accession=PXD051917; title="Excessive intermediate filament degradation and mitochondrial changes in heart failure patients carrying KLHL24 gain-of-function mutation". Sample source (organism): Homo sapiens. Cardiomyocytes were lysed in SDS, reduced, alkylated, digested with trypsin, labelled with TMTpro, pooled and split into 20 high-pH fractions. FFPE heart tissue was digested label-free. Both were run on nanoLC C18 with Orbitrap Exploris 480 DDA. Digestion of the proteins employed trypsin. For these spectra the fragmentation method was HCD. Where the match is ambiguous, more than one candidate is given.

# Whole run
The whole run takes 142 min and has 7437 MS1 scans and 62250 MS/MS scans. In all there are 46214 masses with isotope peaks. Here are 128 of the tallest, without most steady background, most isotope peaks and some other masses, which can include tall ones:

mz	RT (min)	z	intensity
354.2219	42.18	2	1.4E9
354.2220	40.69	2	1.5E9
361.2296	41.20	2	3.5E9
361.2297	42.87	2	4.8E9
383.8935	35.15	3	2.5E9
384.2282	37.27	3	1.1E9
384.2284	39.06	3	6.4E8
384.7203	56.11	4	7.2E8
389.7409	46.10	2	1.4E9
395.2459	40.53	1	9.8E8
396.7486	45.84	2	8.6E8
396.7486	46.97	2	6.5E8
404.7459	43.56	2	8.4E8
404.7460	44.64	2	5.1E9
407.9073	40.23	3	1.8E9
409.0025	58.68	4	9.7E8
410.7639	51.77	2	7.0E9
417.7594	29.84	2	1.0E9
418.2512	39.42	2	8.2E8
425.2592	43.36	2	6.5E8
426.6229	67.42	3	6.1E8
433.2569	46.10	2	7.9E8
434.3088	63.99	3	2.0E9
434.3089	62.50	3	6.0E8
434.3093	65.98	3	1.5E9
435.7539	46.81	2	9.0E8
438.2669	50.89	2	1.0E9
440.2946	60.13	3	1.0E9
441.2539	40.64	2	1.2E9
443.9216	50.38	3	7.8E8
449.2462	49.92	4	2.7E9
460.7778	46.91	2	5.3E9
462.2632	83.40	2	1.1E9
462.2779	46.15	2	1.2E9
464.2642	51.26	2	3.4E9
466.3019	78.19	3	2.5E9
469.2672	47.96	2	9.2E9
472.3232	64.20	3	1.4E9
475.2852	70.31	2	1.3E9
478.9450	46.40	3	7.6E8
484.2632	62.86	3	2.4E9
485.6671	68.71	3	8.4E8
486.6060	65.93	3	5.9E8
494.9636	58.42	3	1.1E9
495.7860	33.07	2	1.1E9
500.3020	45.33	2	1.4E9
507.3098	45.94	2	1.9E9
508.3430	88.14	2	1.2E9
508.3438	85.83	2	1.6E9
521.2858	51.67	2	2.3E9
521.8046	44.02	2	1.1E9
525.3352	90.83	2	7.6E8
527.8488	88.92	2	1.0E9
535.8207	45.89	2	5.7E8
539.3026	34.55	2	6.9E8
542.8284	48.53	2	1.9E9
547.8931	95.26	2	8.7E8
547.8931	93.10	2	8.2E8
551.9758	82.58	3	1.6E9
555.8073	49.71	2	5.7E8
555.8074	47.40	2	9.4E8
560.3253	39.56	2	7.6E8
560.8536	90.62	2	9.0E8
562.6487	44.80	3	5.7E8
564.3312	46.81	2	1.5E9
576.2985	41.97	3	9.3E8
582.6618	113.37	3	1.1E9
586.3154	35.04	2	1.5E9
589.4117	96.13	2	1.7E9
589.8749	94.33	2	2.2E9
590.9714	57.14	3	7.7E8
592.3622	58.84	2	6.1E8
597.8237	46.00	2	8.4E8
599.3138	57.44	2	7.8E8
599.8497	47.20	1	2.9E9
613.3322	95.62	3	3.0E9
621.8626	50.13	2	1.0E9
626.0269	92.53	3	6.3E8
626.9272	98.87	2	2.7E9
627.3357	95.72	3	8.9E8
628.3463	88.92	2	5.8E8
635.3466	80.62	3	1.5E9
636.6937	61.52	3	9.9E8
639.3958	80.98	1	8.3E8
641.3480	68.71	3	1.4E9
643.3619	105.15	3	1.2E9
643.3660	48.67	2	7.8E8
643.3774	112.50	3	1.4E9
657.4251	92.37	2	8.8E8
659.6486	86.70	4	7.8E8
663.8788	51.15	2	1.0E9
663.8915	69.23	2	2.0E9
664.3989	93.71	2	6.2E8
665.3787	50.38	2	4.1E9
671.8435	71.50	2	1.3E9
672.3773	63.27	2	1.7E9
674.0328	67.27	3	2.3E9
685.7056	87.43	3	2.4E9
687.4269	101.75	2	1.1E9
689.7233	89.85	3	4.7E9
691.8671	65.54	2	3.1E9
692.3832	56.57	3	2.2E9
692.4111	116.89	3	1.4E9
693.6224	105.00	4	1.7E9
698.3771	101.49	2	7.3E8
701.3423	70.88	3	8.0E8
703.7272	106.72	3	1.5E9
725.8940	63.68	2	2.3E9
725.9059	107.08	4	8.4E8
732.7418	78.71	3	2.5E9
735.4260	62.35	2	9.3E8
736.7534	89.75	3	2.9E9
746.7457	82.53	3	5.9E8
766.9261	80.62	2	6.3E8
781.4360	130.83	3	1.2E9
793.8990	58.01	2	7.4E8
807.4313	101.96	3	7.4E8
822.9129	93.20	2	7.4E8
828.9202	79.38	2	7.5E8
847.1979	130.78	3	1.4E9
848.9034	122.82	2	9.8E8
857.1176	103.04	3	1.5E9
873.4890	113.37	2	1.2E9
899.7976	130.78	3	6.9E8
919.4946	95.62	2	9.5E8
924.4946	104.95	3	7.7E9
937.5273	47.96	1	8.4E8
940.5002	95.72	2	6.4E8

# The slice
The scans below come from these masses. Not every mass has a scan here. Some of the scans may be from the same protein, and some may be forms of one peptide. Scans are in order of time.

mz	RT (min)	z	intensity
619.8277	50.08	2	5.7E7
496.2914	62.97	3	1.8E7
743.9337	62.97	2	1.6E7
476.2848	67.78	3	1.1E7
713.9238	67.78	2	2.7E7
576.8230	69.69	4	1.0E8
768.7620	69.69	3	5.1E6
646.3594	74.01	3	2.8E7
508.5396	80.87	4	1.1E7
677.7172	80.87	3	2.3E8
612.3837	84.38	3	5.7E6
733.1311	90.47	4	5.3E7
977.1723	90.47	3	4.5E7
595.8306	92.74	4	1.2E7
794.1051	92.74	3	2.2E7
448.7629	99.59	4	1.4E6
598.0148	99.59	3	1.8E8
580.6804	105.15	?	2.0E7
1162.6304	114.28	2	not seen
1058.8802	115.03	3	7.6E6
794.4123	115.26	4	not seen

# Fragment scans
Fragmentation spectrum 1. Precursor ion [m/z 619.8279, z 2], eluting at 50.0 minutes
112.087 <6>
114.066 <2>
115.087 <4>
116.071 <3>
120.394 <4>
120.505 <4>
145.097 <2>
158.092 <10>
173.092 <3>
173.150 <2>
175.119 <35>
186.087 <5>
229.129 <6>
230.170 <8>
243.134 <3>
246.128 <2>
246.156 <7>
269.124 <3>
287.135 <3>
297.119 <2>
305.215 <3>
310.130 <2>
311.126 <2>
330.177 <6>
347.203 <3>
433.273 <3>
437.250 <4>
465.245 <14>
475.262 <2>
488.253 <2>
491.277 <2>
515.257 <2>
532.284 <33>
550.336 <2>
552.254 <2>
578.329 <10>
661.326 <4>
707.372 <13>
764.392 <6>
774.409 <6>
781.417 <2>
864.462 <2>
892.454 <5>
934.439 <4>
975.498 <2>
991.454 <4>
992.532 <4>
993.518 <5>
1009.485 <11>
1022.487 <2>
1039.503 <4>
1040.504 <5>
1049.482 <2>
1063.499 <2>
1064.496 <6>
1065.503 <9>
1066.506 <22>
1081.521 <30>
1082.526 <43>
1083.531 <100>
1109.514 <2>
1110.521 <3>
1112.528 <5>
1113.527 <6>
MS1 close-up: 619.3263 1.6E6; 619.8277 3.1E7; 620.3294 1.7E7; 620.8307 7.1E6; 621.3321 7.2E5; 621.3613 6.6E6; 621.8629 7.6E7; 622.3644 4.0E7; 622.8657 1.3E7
Peak annotations: {"112.087": "Imm-R-NH3", "158.092": "y1-NH3", "175.119": "y1", "229.129": "y2-NH3", "246.156": "y2", "269.124": "int GQT-H2O", "287.135": "int GQT", "305.215": "tag ion", "330.177": "y3-NH3", "347.203": "y3", "437.250": "a1", "465.245": "b1", "475.262": "y4", "515.257": "y5-NH3", "532.284": "y5", "550.336": "a2", "578.329": "b2", "661.326": "y6", "707.372": "b3", "764.392": "b4", "774.409": "y7", "864.462": "a5", "892.454": "b5"}
Candidate: [+304.2071]-C[+57.0215]LEGQTAR 99%
Protein: Titin (TTN, Q8WZ42)

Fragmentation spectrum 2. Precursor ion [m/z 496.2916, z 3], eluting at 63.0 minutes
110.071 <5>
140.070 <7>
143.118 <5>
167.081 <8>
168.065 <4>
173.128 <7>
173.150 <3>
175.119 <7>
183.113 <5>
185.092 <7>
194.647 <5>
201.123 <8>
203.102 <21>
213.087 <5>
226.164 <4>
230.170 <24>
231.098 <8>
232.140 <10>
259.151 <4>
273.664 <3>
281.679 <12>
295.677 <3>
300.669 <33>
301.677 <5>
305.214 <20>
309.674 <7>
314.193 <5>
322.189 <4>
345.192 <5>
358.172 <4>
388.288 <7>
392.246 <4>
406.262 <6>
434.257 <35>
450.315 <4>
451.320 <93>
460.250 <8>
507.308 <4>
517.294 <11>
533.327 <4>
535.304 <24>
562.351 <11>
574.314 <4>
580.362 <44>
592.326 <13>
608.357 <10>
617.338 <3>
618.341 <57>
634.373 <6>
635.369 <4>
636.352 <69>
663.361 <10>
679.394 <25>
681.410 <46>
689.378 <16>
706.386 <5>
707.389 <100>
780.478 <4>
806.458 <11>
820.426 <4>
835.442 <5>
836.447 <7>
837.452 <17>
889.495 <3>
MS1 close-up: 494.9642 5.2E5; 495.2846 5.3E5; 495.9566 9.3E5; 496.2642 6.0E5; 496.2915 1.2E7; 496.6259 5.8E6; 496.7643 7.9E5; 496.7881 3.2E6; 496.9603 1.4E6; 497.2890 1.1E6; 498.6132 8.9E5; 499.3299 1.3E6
Peak annotations: {"173.128": "int VT-CO", "183.113": "int VT-H2O", "185.092": "int TT-H2O", "201.123": "int VT", "203.102": "int TT", "213.087": "int TE-H2O", "226.164": "y1²⁺", "231.098": "int TE", "281.679": "y2-H2O²⁺", "305.214": "tag ion", "406.262": "a1", "434.257": "b1", "451.320": "y1", "507.308": "a2", "517.294": "b2-H2O", "535.304": "b2", "562.351": "y2-H2O", "580.362": "y2", "608.357": "a3", "618.341": "b3-H2O", "636.352": "b3", "679.394": "a4", "681.410": "y3", "689.378": "b4-H2O", "707.389": "b4", "780.478": "y4", "806.458": "b5", "889.495": "b6-H2O"}
Candidate: [+304.2071]-ETTAVTEK[+304.2071] 99%
Protein: Titin (TTN, Q8WZ42)

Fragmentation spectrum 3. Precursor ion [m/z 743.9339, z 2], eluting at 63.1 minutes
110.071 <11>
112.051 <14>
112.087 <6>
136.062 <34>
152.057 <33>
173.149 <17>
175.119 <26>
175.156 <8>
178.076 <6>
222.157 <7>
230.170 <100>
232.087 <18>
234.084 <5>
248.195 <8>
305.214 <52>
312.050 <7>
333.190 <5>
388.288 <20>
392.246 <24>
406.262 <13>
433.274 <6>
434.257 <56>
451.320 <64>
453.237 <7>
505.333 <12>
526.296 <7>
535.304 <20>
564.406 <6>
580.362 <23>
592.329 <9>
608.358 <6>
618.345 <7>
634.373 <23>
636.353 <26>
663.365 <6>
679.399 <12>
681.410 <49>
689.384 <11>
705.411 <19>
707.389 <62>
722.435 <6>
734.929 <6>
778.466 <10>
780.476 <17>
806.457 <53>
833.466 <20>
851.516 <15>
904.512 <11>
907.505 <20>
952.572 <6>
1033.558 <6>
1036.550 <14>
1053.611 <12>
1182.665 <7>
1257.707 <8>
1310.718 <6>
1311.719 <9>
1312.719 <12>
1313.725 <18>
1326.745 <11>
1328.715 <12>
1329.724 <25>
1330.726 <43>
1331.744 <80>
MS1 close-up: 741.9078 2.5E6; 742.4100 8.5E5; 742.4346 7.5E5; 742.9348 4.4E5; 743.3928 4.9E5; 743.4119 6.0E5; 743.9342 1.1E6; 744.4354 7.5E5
The same neutral mass as scan 2, in a different charge state and at about the same time. The peaks in common include scan 2's b2, b3, b4, b5, y1, y2, y3 and y4.
Peak annotations: {"305.214": "tag ion", "406.262": "a1", "434.257": "b1", "451.320": "y1", "535.304": "b2", "580.362": "y2", "608.358": "a3", "618.345": "b3-H2O", "636.353": "b3", "679.399": "a4", "681.410": "y3", "689.384": "b4-H2O", "707.389": "b4", "734.929": "parent-H2O²⁺", "778.466": "a5", "780.476": "y4", "806.457": "b5", "851.516": "y5", "907.505": "b6", "952.572": "y6", "1036.550": "b7", "1053.611": "y7"}
Candidate: [+304.2071]-ETTAVTEK[+304.2071] 99%
Protein: Titin (TTN, Q8WZ42)

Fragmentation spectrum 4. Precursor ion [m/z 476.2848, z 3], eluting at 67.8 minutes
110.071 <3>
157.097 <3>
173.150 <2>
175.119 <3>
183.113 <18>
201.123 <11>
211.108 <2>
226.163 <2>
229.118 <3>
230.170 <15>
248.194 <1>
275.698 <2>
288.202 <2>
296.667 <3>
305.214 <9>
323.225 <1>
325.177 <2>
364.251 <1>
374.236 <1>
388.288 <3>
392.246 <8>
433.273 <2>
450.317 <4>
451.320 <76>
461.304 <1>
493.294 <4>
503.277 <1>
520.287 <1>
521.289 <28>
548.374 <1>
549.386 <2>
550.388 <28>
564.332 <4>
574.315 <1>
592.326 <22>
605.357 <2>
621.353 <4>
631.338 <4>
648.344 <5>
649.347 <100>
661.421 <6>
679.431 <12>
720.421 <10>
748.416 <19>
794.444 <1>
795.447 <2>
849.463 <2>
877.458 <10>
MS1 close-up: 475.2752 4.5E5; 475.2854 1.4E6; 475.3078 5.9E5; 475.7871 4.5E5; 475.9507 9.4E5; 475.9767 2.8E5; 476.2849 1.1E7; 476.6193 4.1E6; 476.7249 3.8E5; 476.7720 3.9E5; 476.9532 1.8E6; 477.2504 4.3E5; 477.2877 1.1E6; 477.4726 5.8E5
Peak annotations: {"157.097": "int GV", "201.123": "int VE-CO", "211.108": "int VE-H2O", "226.163": "y1²⁺", "229.118": "int VE", "275.698": "y2²⁺", "305.214": "tag ion", "364.251": "a1", "392.246": "b1", "451.320": "y1", "493.294": "a2", "503.277": "b2-H2O", "521.289": "b2", "550.388": "y2", "564.332": "a3", "574.315": "b3-H2O", "592.326": "b3", "621.353": "a4", "631.338": "b4-H2O", "649.347": "b4", "661.421": "y3-H2O", "679.431": "y3", "720.421": "a5", "748.416": "b5", "849.463": "a6", "877.458": "b6"}
Candidate: [+304.2071]-SEAGVEVK[+304.2071] 99%
Protein: Titin (TTN, Q8WZ42)

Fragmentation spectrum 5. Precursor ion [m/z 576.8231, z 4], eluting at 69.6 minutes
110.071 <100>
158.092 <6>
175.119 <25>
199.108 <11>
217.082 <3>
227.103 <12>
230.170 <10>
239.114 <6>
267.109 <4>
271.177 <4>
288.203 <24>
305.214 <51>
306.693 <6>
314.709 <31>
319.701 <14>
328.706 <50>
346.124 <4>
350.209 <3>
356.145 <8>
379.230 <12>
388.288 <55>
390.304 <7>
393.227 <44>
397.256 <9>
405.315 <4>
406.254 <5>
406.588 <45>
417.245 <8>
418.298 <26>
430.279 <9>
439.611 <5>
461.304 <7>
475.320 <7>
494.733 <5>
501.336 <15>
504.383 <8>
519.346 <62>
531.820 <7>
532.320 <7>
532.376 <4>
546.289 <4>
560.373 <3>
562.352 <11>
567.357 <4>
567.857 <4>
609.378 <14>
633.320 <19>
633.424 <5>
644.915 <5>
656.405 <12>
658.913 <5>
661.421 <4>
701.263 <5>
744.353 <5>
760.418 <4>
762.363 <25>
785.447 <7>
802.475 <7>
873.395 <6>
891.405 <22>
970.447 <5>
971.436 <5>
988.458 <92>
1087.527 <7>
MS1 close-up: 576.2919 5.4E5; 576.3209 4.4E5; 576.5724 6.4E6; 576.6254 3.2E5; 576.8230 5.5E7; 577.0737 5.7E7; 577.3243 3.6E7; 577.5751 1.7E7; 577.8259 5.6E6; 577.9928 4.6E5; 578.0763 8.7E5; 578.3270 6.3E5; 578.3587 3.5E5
Peak annotations: {"110.071": "Imm-H", "158.092": "y1-NH3", "175.119": "y1", "199.108": "int PE-CO", "217.082": "int ES", "227.103": "int PE", "239.114": "int TH", "267.109": "int HE", "271.177": "y2-NH3", "288.203": "y2", "305.214": "tag ion", "319.701": "b3-H2O²⁺", "328.706": "b3²⁺", "346.124": "int EES", "356.145": "int PEE", "390.304": "a1", "393.227": "b4²⁺", "406.588": "b5³⁺", "417.245": "y3", "418.298": "b1", "439.611": "b6³⁺", "494.733": "y8²⁺", "501.336": "b2-H2O", "504.383": "int K[+304.2071]V-CO", "519.346": "b2", "532.376": "int K[+304.2071]V", "546.289": "y4", "562.352": "int EK[+304.2071]", "609.378": "b5²⁺", "633.320": "y5", "656.405": "b3", "658.913": "b6²⁺", "661.421": "int EK[+304.2071]V", "701.263": "int PEESEE", "744.353": "y6-H2O", "760.418": "y10²⁺", "762.363": "y6", "785.447": "b4", "873.395": "y7-H2O", "891.405": "y7", "970.447": "y8-H2O", "971.436": "y8-NH3", "988.458": "y8", "1087.527": "y9"}
Candidate: [+304.2071]-ITHEK[+304.2071]VPEESEELR 99%
Protein: Titin (TTN, Q8WZ42)

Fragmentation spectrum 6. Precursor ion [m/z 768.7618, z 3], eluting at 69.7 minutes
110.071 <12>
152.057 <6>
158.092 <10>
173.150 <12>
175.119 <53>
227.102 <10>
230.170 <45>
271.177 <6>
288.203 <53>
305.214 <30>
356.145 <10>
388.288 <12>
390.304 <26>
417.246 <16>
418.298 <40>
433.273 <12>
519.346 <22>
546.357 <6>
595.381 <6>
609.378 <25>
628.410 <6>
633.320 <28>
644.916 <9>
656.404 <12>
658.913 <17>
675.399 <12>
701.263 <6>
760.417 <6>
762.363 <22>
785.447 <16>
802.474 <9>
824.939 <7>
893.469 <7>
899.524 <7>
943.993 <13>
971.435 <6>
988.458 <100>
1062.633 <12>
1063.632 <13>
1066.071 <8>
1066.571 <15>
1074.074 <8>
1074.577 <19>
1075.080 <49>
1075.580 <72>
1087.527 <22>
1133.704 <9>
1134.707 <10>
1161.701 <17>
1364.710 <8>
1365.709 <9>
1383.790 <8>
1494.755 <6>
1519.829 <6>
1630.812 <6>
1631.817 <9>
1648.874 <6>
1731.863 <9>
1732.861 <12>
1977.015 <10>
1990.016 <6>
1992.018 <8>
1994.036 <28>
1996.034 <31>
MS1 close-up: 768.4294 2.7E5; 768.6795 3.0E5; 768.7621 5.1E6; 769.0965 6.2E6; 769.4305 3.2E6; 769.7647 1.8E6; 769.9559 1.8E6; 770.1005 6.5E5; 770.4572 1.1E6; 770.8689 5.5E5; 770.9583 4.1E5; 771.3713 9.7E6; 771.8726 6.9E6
The same neutral mass as scan 5, at another charge and at about the same time. Shared peaks include that scan's y1, y2, y3, y5, y6, y8, y9 and y10²⁺.
Peak annotations: {"110.071": "Imm-H", "158.092": "y1-NH3", "175.119": "y1", "227.102": "int PE", "271.177": "y2-NH3", "288.203": "y2", "305.214": "tag ion", "356.145": "int PEE", "390.304": "a1", "417.246": "y3", "418.298": "b1", "519.346": "b2", "609.378": "b5²⁺", "628.410": "a3", "633.320": "y5", "656.404": "b3", "658.913": "b6²⁺", "701.263": "int PEESEE", "760.417": "y10²⁺", "762.363": "y6", "785.447": "b4", "824.939": "y11²⁺", "893.469": "y12²⁺", "943.993": "y13²⁺", "971.435": "y8-NH3", "988.458": "y8", "1087.527": "y9", "1519.829": "y10", "1648.874": "y11"}
Candidate: [+304.2071]-ITHEK[+304.2071]VPEESEELR 99%
Protein: Titin (TTN, Q8WZ42)

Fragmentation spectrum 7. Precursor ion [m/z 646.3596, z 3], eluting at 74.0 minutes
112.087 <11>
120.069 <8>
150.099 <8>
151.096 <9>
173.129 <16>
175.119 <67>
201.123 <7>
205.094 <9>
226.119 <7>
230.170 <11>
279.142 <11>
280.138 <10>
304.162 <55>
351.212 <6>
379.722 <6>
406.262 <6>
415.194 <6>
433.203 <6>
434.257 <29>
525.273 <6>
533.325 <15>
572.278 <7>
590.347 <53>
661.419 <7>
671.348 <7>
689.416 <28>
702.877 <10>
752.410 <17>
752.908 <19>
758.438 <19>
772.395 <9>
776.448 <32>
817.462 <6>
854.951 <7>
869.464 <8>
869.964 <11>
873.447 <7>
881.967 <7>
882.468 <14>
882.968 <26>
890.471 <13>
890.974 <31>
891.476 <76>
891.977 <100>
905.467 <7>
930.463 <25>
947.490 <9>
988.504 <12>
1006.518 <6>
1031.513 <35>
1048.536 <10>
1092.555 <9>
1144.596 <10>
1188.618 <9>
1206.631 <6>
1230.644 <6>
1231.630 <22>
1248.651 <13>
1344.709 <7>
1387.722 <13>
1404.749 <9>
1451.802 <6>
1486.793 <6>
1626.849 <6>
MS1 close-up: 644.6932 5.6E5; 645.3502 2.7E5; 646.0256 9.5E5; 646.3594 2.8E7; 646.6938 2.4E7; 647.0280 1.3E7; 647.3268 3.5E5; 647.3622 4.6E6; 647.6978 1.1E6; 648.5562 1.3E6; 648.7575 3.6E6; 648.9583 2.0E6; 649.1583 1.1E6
Peak annotations: {"112.087": "Imm-R-NH3", "173.129": "int SI-CO", "175.119": "y1", "201.123": "int SI", "304.162": "y2", "406.262": "a1", "415.194": "y3-H2O", "433.203": "y3", "434.257": "b1", "533.325": "b2", "572.278": "y4-NH3", "590.347": "b3", "661.419": "a4", "671.348": "y5-NH3", "689.416": "b4", "702.877": "y13²⁺", "752.410": "y14²⁺", "752.908": "y14²⁺+i", "758.438": "b5-H2O", "772.395": "y6-NH3", "776.448": "b5", "817.462": "b13²⁺", "873.447": "y7-NH3", "890.471": "y7", "930.463": "y8-NH3", "947.490": "y8", "1031.513": "y9-NH3", "1048.536": "y9", "1144.596": "y10-NH3", "1230.644": "y11-H2O", "1231.630": "y11-NH3", "1248.651": "y11", "1387.722": "y13-NH3", "1404.749": "y13", "1486.793": "y14-NH3"}
Candidate: [+304.2071]-EVGVSITGTTVREER 99%
Protein: Titin (TTN, Q8WZ42)

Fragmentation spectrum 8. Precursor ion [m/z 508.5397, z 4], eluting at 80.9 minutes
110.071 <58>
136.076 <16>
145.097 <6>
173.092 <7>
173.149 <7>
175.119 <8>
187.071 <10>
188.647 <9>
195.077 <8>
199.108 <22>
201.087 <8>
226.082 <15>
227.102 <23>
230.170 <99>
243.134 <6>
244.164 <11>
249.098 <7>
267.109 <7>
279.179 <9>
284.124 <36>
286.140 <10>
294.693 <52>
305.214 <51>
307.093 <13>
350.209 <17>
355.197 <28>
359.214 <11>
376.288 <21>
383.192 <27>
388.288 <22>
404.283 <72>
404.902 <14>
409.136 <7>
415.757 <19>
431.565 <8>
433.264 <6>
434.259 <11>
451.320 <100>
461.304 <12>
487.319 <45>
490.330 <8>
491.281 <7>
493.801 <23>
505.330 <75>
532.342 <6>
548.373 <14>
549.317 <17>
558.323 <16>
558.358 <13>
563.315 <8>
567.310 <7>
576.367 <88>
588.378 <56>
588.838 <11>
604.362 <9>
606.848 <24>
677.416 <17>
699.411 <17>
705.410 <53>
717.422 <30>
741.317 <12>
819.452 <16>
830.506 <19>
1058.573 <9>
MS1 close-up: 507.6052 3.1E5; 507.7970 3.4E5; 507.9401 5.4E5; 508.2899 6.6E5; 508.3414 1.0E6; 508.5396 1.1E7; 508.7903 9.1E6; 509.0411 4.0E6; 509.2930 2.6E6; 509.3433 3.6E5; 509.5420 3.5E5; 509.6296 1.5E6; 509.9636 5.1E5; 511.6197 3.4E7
Peak annotations: {"110.071": "Imm-H", "145.097": "int TA-CO", "173.092": "int TA", "187.071": "int EG", "199.108": "int PE-CO", "201.087": "int AE", "227.102": "int PE", "243.134": "int IE", "249.098": "int EH-H2O", "267.109": "int EH", "284.124": "int PEG", "286.140": "int EGV", "294.693": "y2²⁺", "305.214": "tag ion", "350.209": "y3-H2O²⁺", "359.214": "y3²⁺", "376.288": "a1", "383.192": "int PEGV", "404.283": "b1", "404.902": "y8³⁺", "415.757": "y4²⁺", "451.320": "y1", "487.319": "b2-H2O", "493.801": "y6²⁺", "505.330": "b2", "548.373": "a3", "549.317": "y7-H2O²⁺", "558.323": "y7²⁺", "558.358": "b3-H2O", "576.367": "b3", "588.378": "y2", "606.848": "y8²⁺", "677.416": "a4", "699.411": "y3-H2O", "705.410": "b4", "717.422": "y3", "819.452": "b5", "830.506": "y4"}
Candidate: [+304.2071]-VTAENPEGVIEHK[+304.2071] 99%
Protein: Titin (TTN, Q8WZ42)

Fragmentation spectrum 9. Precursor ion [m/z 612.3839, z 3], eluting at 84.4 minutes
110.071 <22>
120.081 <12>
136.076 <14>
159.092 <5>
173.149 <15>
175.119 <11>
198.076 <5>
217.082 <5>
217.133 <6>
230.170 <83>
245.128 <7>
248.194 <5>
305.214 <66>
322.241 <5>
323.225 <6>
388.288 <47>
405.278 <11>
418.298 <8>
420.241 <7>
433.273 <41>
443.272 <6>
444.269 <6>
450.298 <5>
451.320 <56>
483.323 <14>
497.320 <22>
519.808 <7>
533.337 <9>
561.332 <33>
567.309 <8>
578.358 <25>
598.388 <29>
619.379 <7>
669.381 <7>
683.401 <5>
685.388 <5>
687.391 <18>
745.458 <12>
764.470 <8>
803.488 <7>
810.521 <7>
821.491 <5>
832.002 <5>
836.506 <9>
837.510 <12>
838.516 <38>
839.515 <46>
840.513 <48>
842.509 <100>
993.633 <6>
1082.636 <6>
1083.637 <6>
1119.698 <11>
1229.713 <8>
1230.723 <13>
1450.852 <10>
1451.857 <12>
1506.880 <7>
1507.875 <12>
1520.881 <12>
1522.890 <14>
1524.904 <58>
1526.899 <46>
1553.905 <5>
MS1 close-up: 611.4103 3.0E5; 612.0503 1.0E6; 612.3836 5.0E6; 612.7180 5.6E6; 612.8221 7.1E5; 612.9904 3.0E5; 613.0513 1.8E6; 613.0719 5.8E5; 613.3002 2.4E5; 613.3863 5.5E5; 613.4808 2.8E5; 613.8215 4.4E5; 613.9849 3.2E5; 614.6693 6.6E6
Peak annotations: {"120.081": "Imm-F", "305.214": "tag ion", "405.278": "a1", "433.273": "b1", "451.320": "y1", "497.320": "b3²⁺", "533.337": "a2", "561.332": "b2", "598.388": "y2", "619.379": "b5²⁺", "745.458": "y3", "842.509": "y4", "993.633": "b3"}
Candidate: [+304.2071]-QQK[+304.2071]PFFK[+304.2071] 99%
Protein: Titin (TTN, Q8WZ42)

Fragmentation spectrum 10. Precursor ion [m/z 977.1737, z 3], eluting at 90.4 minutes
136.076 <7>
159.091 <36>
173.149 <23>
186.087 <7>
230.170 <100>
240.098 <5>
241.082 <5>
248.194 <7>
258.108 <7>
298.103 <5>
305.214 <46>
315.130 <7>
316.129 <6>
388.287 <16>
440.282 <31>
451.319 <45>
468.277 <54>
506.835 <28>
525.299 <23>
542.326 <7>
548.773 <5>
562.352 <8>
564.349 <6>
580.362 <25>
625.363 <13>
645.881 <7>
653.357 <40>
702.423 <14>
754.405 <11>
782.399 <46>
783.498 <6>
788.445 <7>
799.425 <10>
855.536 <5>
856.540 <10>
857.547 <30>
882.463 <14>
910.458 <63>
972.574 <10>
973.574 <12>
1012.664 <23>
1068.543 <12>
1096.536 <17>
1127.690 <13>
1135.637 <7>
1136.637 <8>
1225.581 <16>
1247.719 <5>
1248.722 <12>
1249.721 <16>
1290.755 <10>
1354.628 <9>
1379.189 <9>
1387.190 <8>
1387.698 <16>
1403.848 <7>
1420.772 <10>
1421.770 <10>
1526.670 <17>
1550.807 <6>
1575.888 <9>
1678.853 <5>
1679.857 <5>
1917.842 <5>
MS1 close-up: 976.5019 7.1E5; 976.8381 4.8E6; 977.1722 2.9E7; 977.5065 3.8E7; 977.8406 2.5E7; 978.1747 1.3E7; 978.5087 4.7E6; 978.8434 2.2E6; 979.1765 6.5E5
Peak annotations: {"136.076": "Imm-Y", "159.091": "Imm-W", "186.087": "int GQ", "240.098": "int QE-H2O", "258.108": "int QE", "305.214": "tag ion", "315.130": "int GQE", "316.129": "int WE", "440.282": "a1", "451.319": "y1", "468.277": "b1", "506.835": "y3²⁺", "525.299": "b2", "562.352": "y2-H2O", "564.349": "y4²⁺", "580.362": "y2", "625.363": "a3", "645.881": "y5²⁺", "653.357": "b3", "702.423": "y6²⁺", "754.405": "a4", "782.399": "b4", "788.445": "y8²⁺", "882.463": "a5", "910.458": "b5", "1012.664": "y3", "1068.543": "a6", "1096.536": "b6", "1127.690": "y4", "1225.581": "b7", "1290.755": "y5", "1354.628": "b8", "1403.848": "y6", "1526.670": "b10", "1575.888": "y8", "1917.842": "b13"}
Candidate: [+304.2071]-YGQEQWEEGDLYDK[+304.2071]EK[+304.2071] 99%
Protein: Titin (TTN, Q8WZ42)

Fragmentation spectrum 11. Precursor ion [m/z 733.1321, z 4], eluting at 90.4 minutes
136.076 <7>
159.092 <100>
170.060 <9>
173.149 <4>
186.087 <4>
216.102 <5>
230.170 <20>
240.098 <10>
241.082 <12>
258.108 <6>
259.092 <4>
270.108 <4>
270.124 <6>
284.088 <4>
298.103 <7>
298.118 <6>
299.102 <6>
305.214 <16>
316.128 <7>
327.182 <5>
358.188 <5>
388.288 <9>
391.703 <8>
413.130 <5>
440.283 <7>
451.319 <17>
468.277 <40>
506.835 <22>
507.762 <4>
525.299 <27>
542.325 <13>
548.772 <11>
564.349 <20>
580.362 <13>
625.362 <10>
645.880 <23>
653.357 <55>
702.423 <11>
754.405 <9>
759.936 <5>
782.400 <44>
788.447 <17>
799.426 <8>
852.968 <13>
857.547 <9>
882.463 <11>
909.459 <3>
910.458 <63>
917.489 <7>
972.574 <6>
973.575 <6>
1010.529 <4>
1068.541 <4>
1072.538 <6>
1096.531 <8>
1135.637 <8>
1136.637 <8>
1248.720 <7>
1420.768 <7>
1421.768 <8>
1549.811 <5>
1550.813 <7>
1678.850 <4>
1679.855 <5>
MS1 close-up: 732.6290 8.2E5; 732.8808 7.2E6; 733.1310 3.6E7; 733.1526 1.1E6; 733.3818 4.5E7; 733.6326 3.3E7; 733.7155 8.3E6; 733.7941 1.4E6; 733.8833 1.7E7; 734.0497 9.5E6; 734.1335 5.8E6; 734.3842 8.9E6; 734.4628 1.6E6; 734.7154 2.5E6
Same neutral mass as scan 10, in a different charge state and at about the same time. Recurring here: scan 10's b6, y1, y2, y3²⁺, y4²⁺, y5²⁺, y6²⁺ and y8²⁺.
Peak annotations: {"136.076": "Imm-Y", "159.092": "Imm-W", "186.087": "int GQ", "240.098": "int QE-H2O", "241.082": "int EE-H2O", "258.108": "int QE", "259.092": "int EE", "298.118": "int WE-H2O", "305.214": "tag ion", "316.128": "int WE", "440.283": "a1", "451.319": "y1", "468.277": "b1", "506.835": "y3²⁺", "525.299": "b2", "564.349": "y4²⁺", "580.362": "y2", "625.362": "a3", "645.880": "y5²⁺", "653.357": "b3", "702.423": "y6²⁺", "754.405": "a4", "759.936": "y7²⁺", "782.400": "b4", "788.447": "y8²⁺", "852.968": "y9²⁺", "882.463": "a5", "910.458": "b5", "917.489": "y10²⁺", "1010.529": "y11²⁺", "1068.541": "a6", "1096.531": "b6"}
Candidate: [+304.2071]-YGQEQWEEGDLYDK[+304.2071]EK[+304.2071] 99%
Protein: Titin (TTN, Q8WZ42)

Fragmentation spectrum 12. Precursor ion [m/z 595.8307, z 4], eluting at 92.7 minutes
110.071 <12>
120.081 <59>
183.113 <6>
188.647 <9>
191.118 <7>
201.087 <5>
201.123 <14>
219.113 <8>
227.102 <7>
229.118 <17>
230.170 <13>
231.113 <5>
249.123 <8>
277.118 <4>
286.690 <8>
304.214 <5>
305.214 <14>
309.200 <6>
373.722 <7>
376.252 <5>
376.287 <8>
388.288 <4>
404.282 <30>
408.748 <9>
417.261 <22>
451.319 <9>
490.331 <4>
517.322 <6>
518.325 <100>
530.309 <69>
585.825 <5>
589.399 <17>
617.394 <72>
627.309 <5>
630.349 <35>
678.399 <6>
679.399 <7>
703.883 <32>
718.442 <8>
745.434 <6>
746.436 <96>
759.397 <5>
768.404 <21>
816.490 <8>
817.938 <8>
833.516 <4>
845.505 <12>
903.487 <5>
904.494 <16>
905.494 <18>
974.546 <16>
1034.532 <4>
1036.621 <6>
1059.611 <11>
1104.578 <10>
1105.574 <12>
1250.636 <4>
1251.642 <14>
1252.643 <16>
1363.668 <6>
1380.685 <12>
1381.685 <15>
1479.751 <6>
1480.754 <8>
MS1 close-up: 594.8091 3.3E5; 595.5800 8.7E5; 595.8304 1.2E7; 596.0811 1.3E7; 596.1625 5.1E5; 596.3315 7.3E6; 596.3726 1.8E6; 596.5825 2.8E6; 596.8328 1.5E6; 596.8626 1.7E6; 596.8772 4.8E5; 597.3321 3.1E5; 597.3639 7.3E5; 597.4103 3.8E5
Peak annotations: {"120.081": "Imm-F", "191.118": "int FA-CO", "201.087": "int AE", "201.123": "int VE-CO", "219.113": "int FA", "227.102": "int EP", "229.118": "int VE", "249.123": "int EF-CO", "277.118": "int EF", "304.214": "y2²⁺", "305.214": "tag ion", "376.287": "a1", "404.282": "b1", "408.748": "y4-NH3²⁺", "417.261": "y4²⁺", "451.319": "y1", "490.331": "a2", "518.325": "b2", "530.309": "y6²⁺", "585.825": "y7-H2O²⁺", "589.399": "a3", "617.394": "b3", "630.349": "y8²⁺", "703.883": "y9²⁺", "718.442": "a4", "746.436": "b4", "759.397": "y10-H2O²⁺", "768.404": "y10²⁺", "816.490": "y4-NH3", "817.938": "y11²⁺", "833.516": "y4", "845.505": "b5", "974.546": "b6", "1059.611": "y6"}
Candidate: [+304.2071]-VNVEVEFAEPEPERK[+304.2071] 99%
Protein: Titin (TTN, Q8WZ42)

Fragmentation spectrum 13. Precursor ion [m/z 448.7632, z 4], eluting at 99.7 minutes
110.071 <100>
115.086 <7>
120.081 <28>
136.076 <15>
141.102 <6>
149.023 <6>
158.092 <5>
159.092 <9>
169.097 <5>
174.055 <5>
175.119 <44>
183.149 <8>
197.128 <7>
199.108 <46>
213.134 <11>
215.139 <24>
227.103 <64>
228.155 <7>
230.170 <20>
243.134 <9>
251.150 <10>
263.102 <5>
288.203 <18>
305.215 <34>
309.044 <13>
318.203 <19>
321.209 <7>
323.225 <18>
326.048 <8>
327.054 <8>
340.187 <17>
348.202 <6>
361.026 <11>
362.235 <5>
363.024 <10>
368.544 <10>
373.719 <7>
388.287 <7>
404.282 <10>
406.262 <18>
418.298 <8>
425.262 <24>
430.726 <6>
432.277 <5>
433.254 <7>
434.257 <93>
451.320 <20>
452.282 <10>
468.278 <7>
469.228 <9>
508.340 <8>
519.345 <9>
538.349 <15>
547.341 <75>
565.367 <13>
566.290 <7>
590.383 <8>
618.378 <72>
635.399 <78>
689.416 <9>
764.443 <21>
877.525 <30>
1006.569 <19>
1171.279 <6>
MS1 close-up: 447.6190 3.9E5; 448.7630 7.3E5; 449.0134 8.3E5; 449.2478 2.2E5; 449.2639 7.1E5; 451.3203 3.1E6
Peak annotations: {"110.071": "Imm-H", "141.102": "int AP-CO", "158.092": "y1-NH3", "169.097": "int AP", "175.119": "y1", "199.108": "int PE-CO", "213.134": "y3²⁺", "215.139": "int EL-CO", "227.103": "int PE", "243.134": "int EL", "251.150": "int LH", "288.203": "y2", "305.215": "tag ion", "318.203": "y5²⁺", "340.187": "int PEL", "348.202": "int PLH", "368.544": "y9³⁺", "373.719": "y6-H2O²⁺", "406.262": "a1", "425.262": "y3", "434.257": "b1", "469.228": "int PELE", "519.345": "a2", "538.349": "y4", "547.341": "b2", "590.383": "a3", "618.378": "b3", "635.399": "y5", "689.416": "b4", "764.443": "y6", "877.525": "y7", "1006.569": "y8"}
Candidate: [+304.2071]-EIAAPELEPLHLR 99%
Protein: Titin (TTN, Q8WZ42)

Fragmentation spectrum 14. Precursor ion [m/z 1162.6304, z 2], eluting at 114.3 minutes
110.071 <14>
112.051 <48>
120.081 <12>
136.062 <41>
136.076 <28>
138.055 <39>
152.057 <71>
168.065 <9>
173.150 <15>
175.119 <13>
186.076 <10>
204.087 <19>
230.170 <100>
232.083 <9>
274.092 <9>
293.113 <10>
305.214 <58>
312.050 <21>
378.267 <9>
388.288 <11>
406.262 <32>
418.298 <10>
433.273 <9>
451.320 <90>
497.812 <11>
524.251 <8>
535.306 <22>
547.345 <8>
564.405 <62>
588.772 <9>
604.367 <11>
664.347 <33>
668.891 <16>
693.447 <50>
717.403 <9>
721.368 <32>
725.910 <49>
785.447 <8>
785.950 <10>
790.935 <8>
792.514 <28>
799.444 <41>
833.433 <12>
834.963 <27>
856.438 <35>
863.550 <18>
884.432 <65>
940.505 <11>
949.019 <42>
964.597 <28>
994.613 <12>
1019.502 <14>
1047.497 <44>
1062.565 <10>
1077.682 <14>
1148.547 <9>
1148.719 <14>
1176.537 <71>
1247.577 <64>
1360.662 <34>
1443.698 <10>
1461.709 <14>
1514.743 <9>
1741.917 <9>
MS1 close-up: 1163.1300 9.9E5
Peak annotations: {"136.076": "Imm-Y", "293.113": "int YE", "305.214": "tag ion", "378.267": "a1", "406.262": "b1", "451.320": "y1", "535.306": "b2", "564.405": "y2", "664.347": "b3", "693.447": "y3", "721.368": "b4", "792.514": "y4", "856.438": "a5", "863.550": "y5", "884.432": "b5", "964.597": "y6", "1019.502": "a6", "1047.497": "b6", "1077.682": "y7", "1148.547": "a7", "1148.719": "y8", "1176.537": "b7", "1247.577": "b8", "1360.662": "b9", "1443.698": "b10-H2O", "1461.709": "b10", "1514.743": "b11-H2O"}
Candidate: [+304.2071]-TEEGYYEAITAVELK[+304.2071] 99%
Protein: Titin (TTN, Q8WZ42)

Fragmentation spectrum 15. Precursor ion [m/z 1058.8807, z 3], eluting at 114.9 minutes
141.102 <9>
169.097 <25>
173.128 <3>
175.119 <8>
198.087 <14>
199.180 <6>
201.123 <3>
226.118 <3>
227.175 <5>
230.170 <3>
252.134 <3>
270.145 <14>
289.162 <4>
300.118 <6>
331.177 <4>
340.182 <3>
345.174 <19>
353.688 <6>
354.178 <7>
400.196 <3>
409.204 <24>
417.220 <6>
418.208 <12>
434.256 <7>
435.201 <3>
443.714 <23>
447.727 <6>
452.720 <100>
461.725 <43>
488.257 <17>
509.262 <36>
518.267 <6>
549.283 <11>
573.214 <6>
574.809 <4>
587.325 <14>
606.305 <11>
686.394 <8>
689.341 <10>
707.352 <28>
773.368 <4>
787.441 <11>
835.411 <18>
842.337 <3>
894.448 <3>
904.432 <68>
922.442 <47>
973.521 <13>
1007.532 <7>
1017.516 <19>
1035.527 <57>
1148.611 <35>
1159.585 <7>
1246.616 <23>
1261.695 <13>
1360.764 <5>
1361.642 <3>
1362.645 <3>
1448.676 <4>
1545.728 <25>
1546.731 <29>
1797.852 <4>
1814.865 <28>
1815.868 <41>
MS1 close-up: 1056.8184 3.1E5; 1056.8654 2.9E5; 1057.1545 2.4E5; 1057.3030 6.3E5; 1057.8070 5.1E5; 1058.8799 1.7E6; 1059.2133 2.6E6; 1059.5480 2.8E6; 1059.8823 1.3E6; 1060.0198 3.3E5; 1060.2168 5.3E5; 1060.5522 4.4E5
Peak annotations: {"141.102": "int PA-CO", "169.097": "int PA", "173.128": "int SL-CO", "175.119": "y1", "199.180": "int LI-CO", "201.123": "int SL", "227.175": "int LI", "252.134": "int PAT-H2O", "270.145": "int PAT", "289.162": "y2", "300.118": "int PSD", "400.196": "y3-NH3", "417.220": "y3", "434.256": "b1", "488.257": "y4", "549.283": "b2", "573.214": "int PSDSGE", "587.325": "y5", "606.305": "b3", "686.394": "y6", "689.341": "b4-H2O", "707.352": "b4", "773.368": "y14²⁺", "787.441": "y7", "835.411": "b5", "894.448": "a6", "904.432": "b6-H2O", "922.442": "b6", "973.521": "y8", "1007.532": "a7", "1017.516": "b7-H2O", "1035.527": "b7", "1148.611": "b8", "1159.585": "y10", "1246.616": "y11", "1261.695": "b9", "1360.764": "b10", "1361.642": "y12", "1362.645": "y12+i", "1448.676": "y13", "1545.728": "y14", "1546.731": "y14+i", "1797.852": "y17-NH3", "1814.865": "y17", "1815.868": "y17+i"}
Candidate: [+304.2071]-EDGTQSLIIVPATPSDSGEWTVVAQNR 99%
Protein: Titin (TTN, Q8WZ42)

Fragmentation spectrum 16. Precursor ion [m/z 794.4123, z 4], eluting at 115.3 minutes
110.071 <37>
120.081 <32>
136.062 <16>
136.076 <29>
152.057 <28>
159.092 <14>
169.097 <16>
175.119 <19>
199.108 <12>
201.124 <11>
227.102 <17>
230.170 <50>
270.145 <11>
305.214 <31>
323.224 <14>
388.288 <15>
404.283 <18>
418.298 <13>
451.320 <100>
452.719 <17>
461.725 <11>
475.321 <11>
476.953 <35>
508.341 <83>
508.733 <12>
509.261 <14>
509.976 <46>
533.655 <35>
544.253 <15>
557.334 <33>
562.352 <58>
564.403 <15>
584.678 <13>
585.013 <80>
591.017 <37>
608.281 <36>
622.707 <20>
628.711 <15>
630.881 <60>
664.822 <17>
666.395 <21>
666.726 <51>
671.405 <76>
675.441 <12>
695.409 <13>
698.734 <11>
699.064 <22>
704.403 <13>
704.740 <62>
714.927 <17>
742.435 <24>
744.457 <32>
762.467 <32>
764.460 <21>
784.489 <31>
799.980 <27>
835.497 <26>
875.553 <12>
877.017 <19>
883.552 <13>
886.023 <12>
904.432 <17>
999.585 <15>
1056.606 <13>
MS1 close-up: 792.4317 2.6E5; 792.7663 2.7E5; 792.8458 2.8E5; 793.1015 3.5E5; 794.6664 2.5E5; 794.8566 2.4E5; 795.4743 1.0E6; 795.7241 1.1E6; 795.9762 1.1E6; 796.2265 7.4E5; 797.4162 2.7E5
Peak annotations: {"159.092": "Imm-W", "175.119": "y1", "305.214": "tag ion", "904.432": "b6-H2O"}
Candidate: [+304.2071]-EDGTQSLIIVPATPSDSGEWTVVAQNR 60%; alternatively [+304.2071]-VASWDFVEATQRTNC[+57.0215]SC[+57.0215]LRHK[+304.2071] with an M+1 precursor 10%; alternatively other 30%
Different peptides fit this precursor.
Protein: Titin (TTN, Q8WZ42), if the peptide is right

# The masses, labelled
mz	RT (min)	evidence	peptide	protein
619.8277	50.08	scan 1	[+304.2071]-C[+57.0215]LEGQTAR	TTN
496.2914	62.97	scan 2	[+304.2071]-ETTAVTEK[+304.2071]	TTN
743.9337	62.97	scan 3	[+304.2071]-ETTAVTEK[+304.2071]	TTN
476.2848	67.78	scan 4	[+304.2071]-SEAGVEVK[+304.2071]	TTN
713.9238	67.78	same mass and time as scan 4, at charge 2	[+304.2071]-SEAGVEVK[+304.2071]	TTN
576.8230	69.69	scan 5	[+304.2071]-ITHEK[+304.2071]VPEESEELR	TTN
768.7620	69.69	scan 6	[+304.2071]-ITHEK[+304.2071]VPEESEELR	TTN
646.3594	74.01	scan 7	[+304.2071]-EVGVSITGTTVREER	TTN
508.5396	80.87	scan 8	[+304.2071]-VTAENPEGVIEHK[+304.2071]	TTN
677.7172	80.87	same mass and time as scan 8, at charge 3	[+304.2071]-VTAENPEGVIEHK[+304.2071]	TTN
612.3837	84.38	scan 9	[+304.2071]-QQK[+304.2071]PFFK[+304.2071]	TTN
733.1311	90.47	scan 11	[+304.2071]-YGQEQWEEGDLYDK[+304.2071]EK[+304.2071]	TTN
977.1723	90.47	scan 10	[+304.2071]-YGQEQWEEGDLYDK[+304.2071]EK[+304.2071]	TTN
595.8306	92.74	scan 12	[+304.2071]-VNVEVEFAEPEPERK[+304.2071]	TTN
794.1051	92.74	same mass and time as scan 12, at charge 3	[+304.2071]-VNVEVEFAEPEPERK[+304.2071]	TTN
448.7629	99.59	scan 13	[+304.2071]-EIAAPELEPLHLR	TTN
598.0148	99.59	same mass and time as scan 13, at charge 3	[+304.2071]-EIAAPELEPLHLR	TTN
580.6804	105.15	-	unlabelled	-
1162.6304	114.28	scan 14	[+304.2071]-TEEGYYEAITAVELK[+304.2071]	TTN
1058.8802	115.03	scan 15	[+304.2071]-EDGTQSLIIVPATPSDSGEWTVVAQNR	TTN
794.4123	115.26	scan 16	[+304.2071]-EDGTQSLIIVPATPSDSGEWTVVAQNR (uncertain)	TTN, if the peptide is right

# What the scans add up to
- Scans 1, 2, 3, 4, 5, 6, 7, 8, 9, 10, 11, 12, 13, 14 and 15: 12 peptides of Titin (TTN, Q8WZ42). These scans cover residues 892-899, 901-915, 1041-1048, 1468-1475, 1509-1535, 1645-1659, 1671-1706, 1912-1924, 1985-1998 and 2005-2019 of its 34350 residues. Scan 16 may belong here too.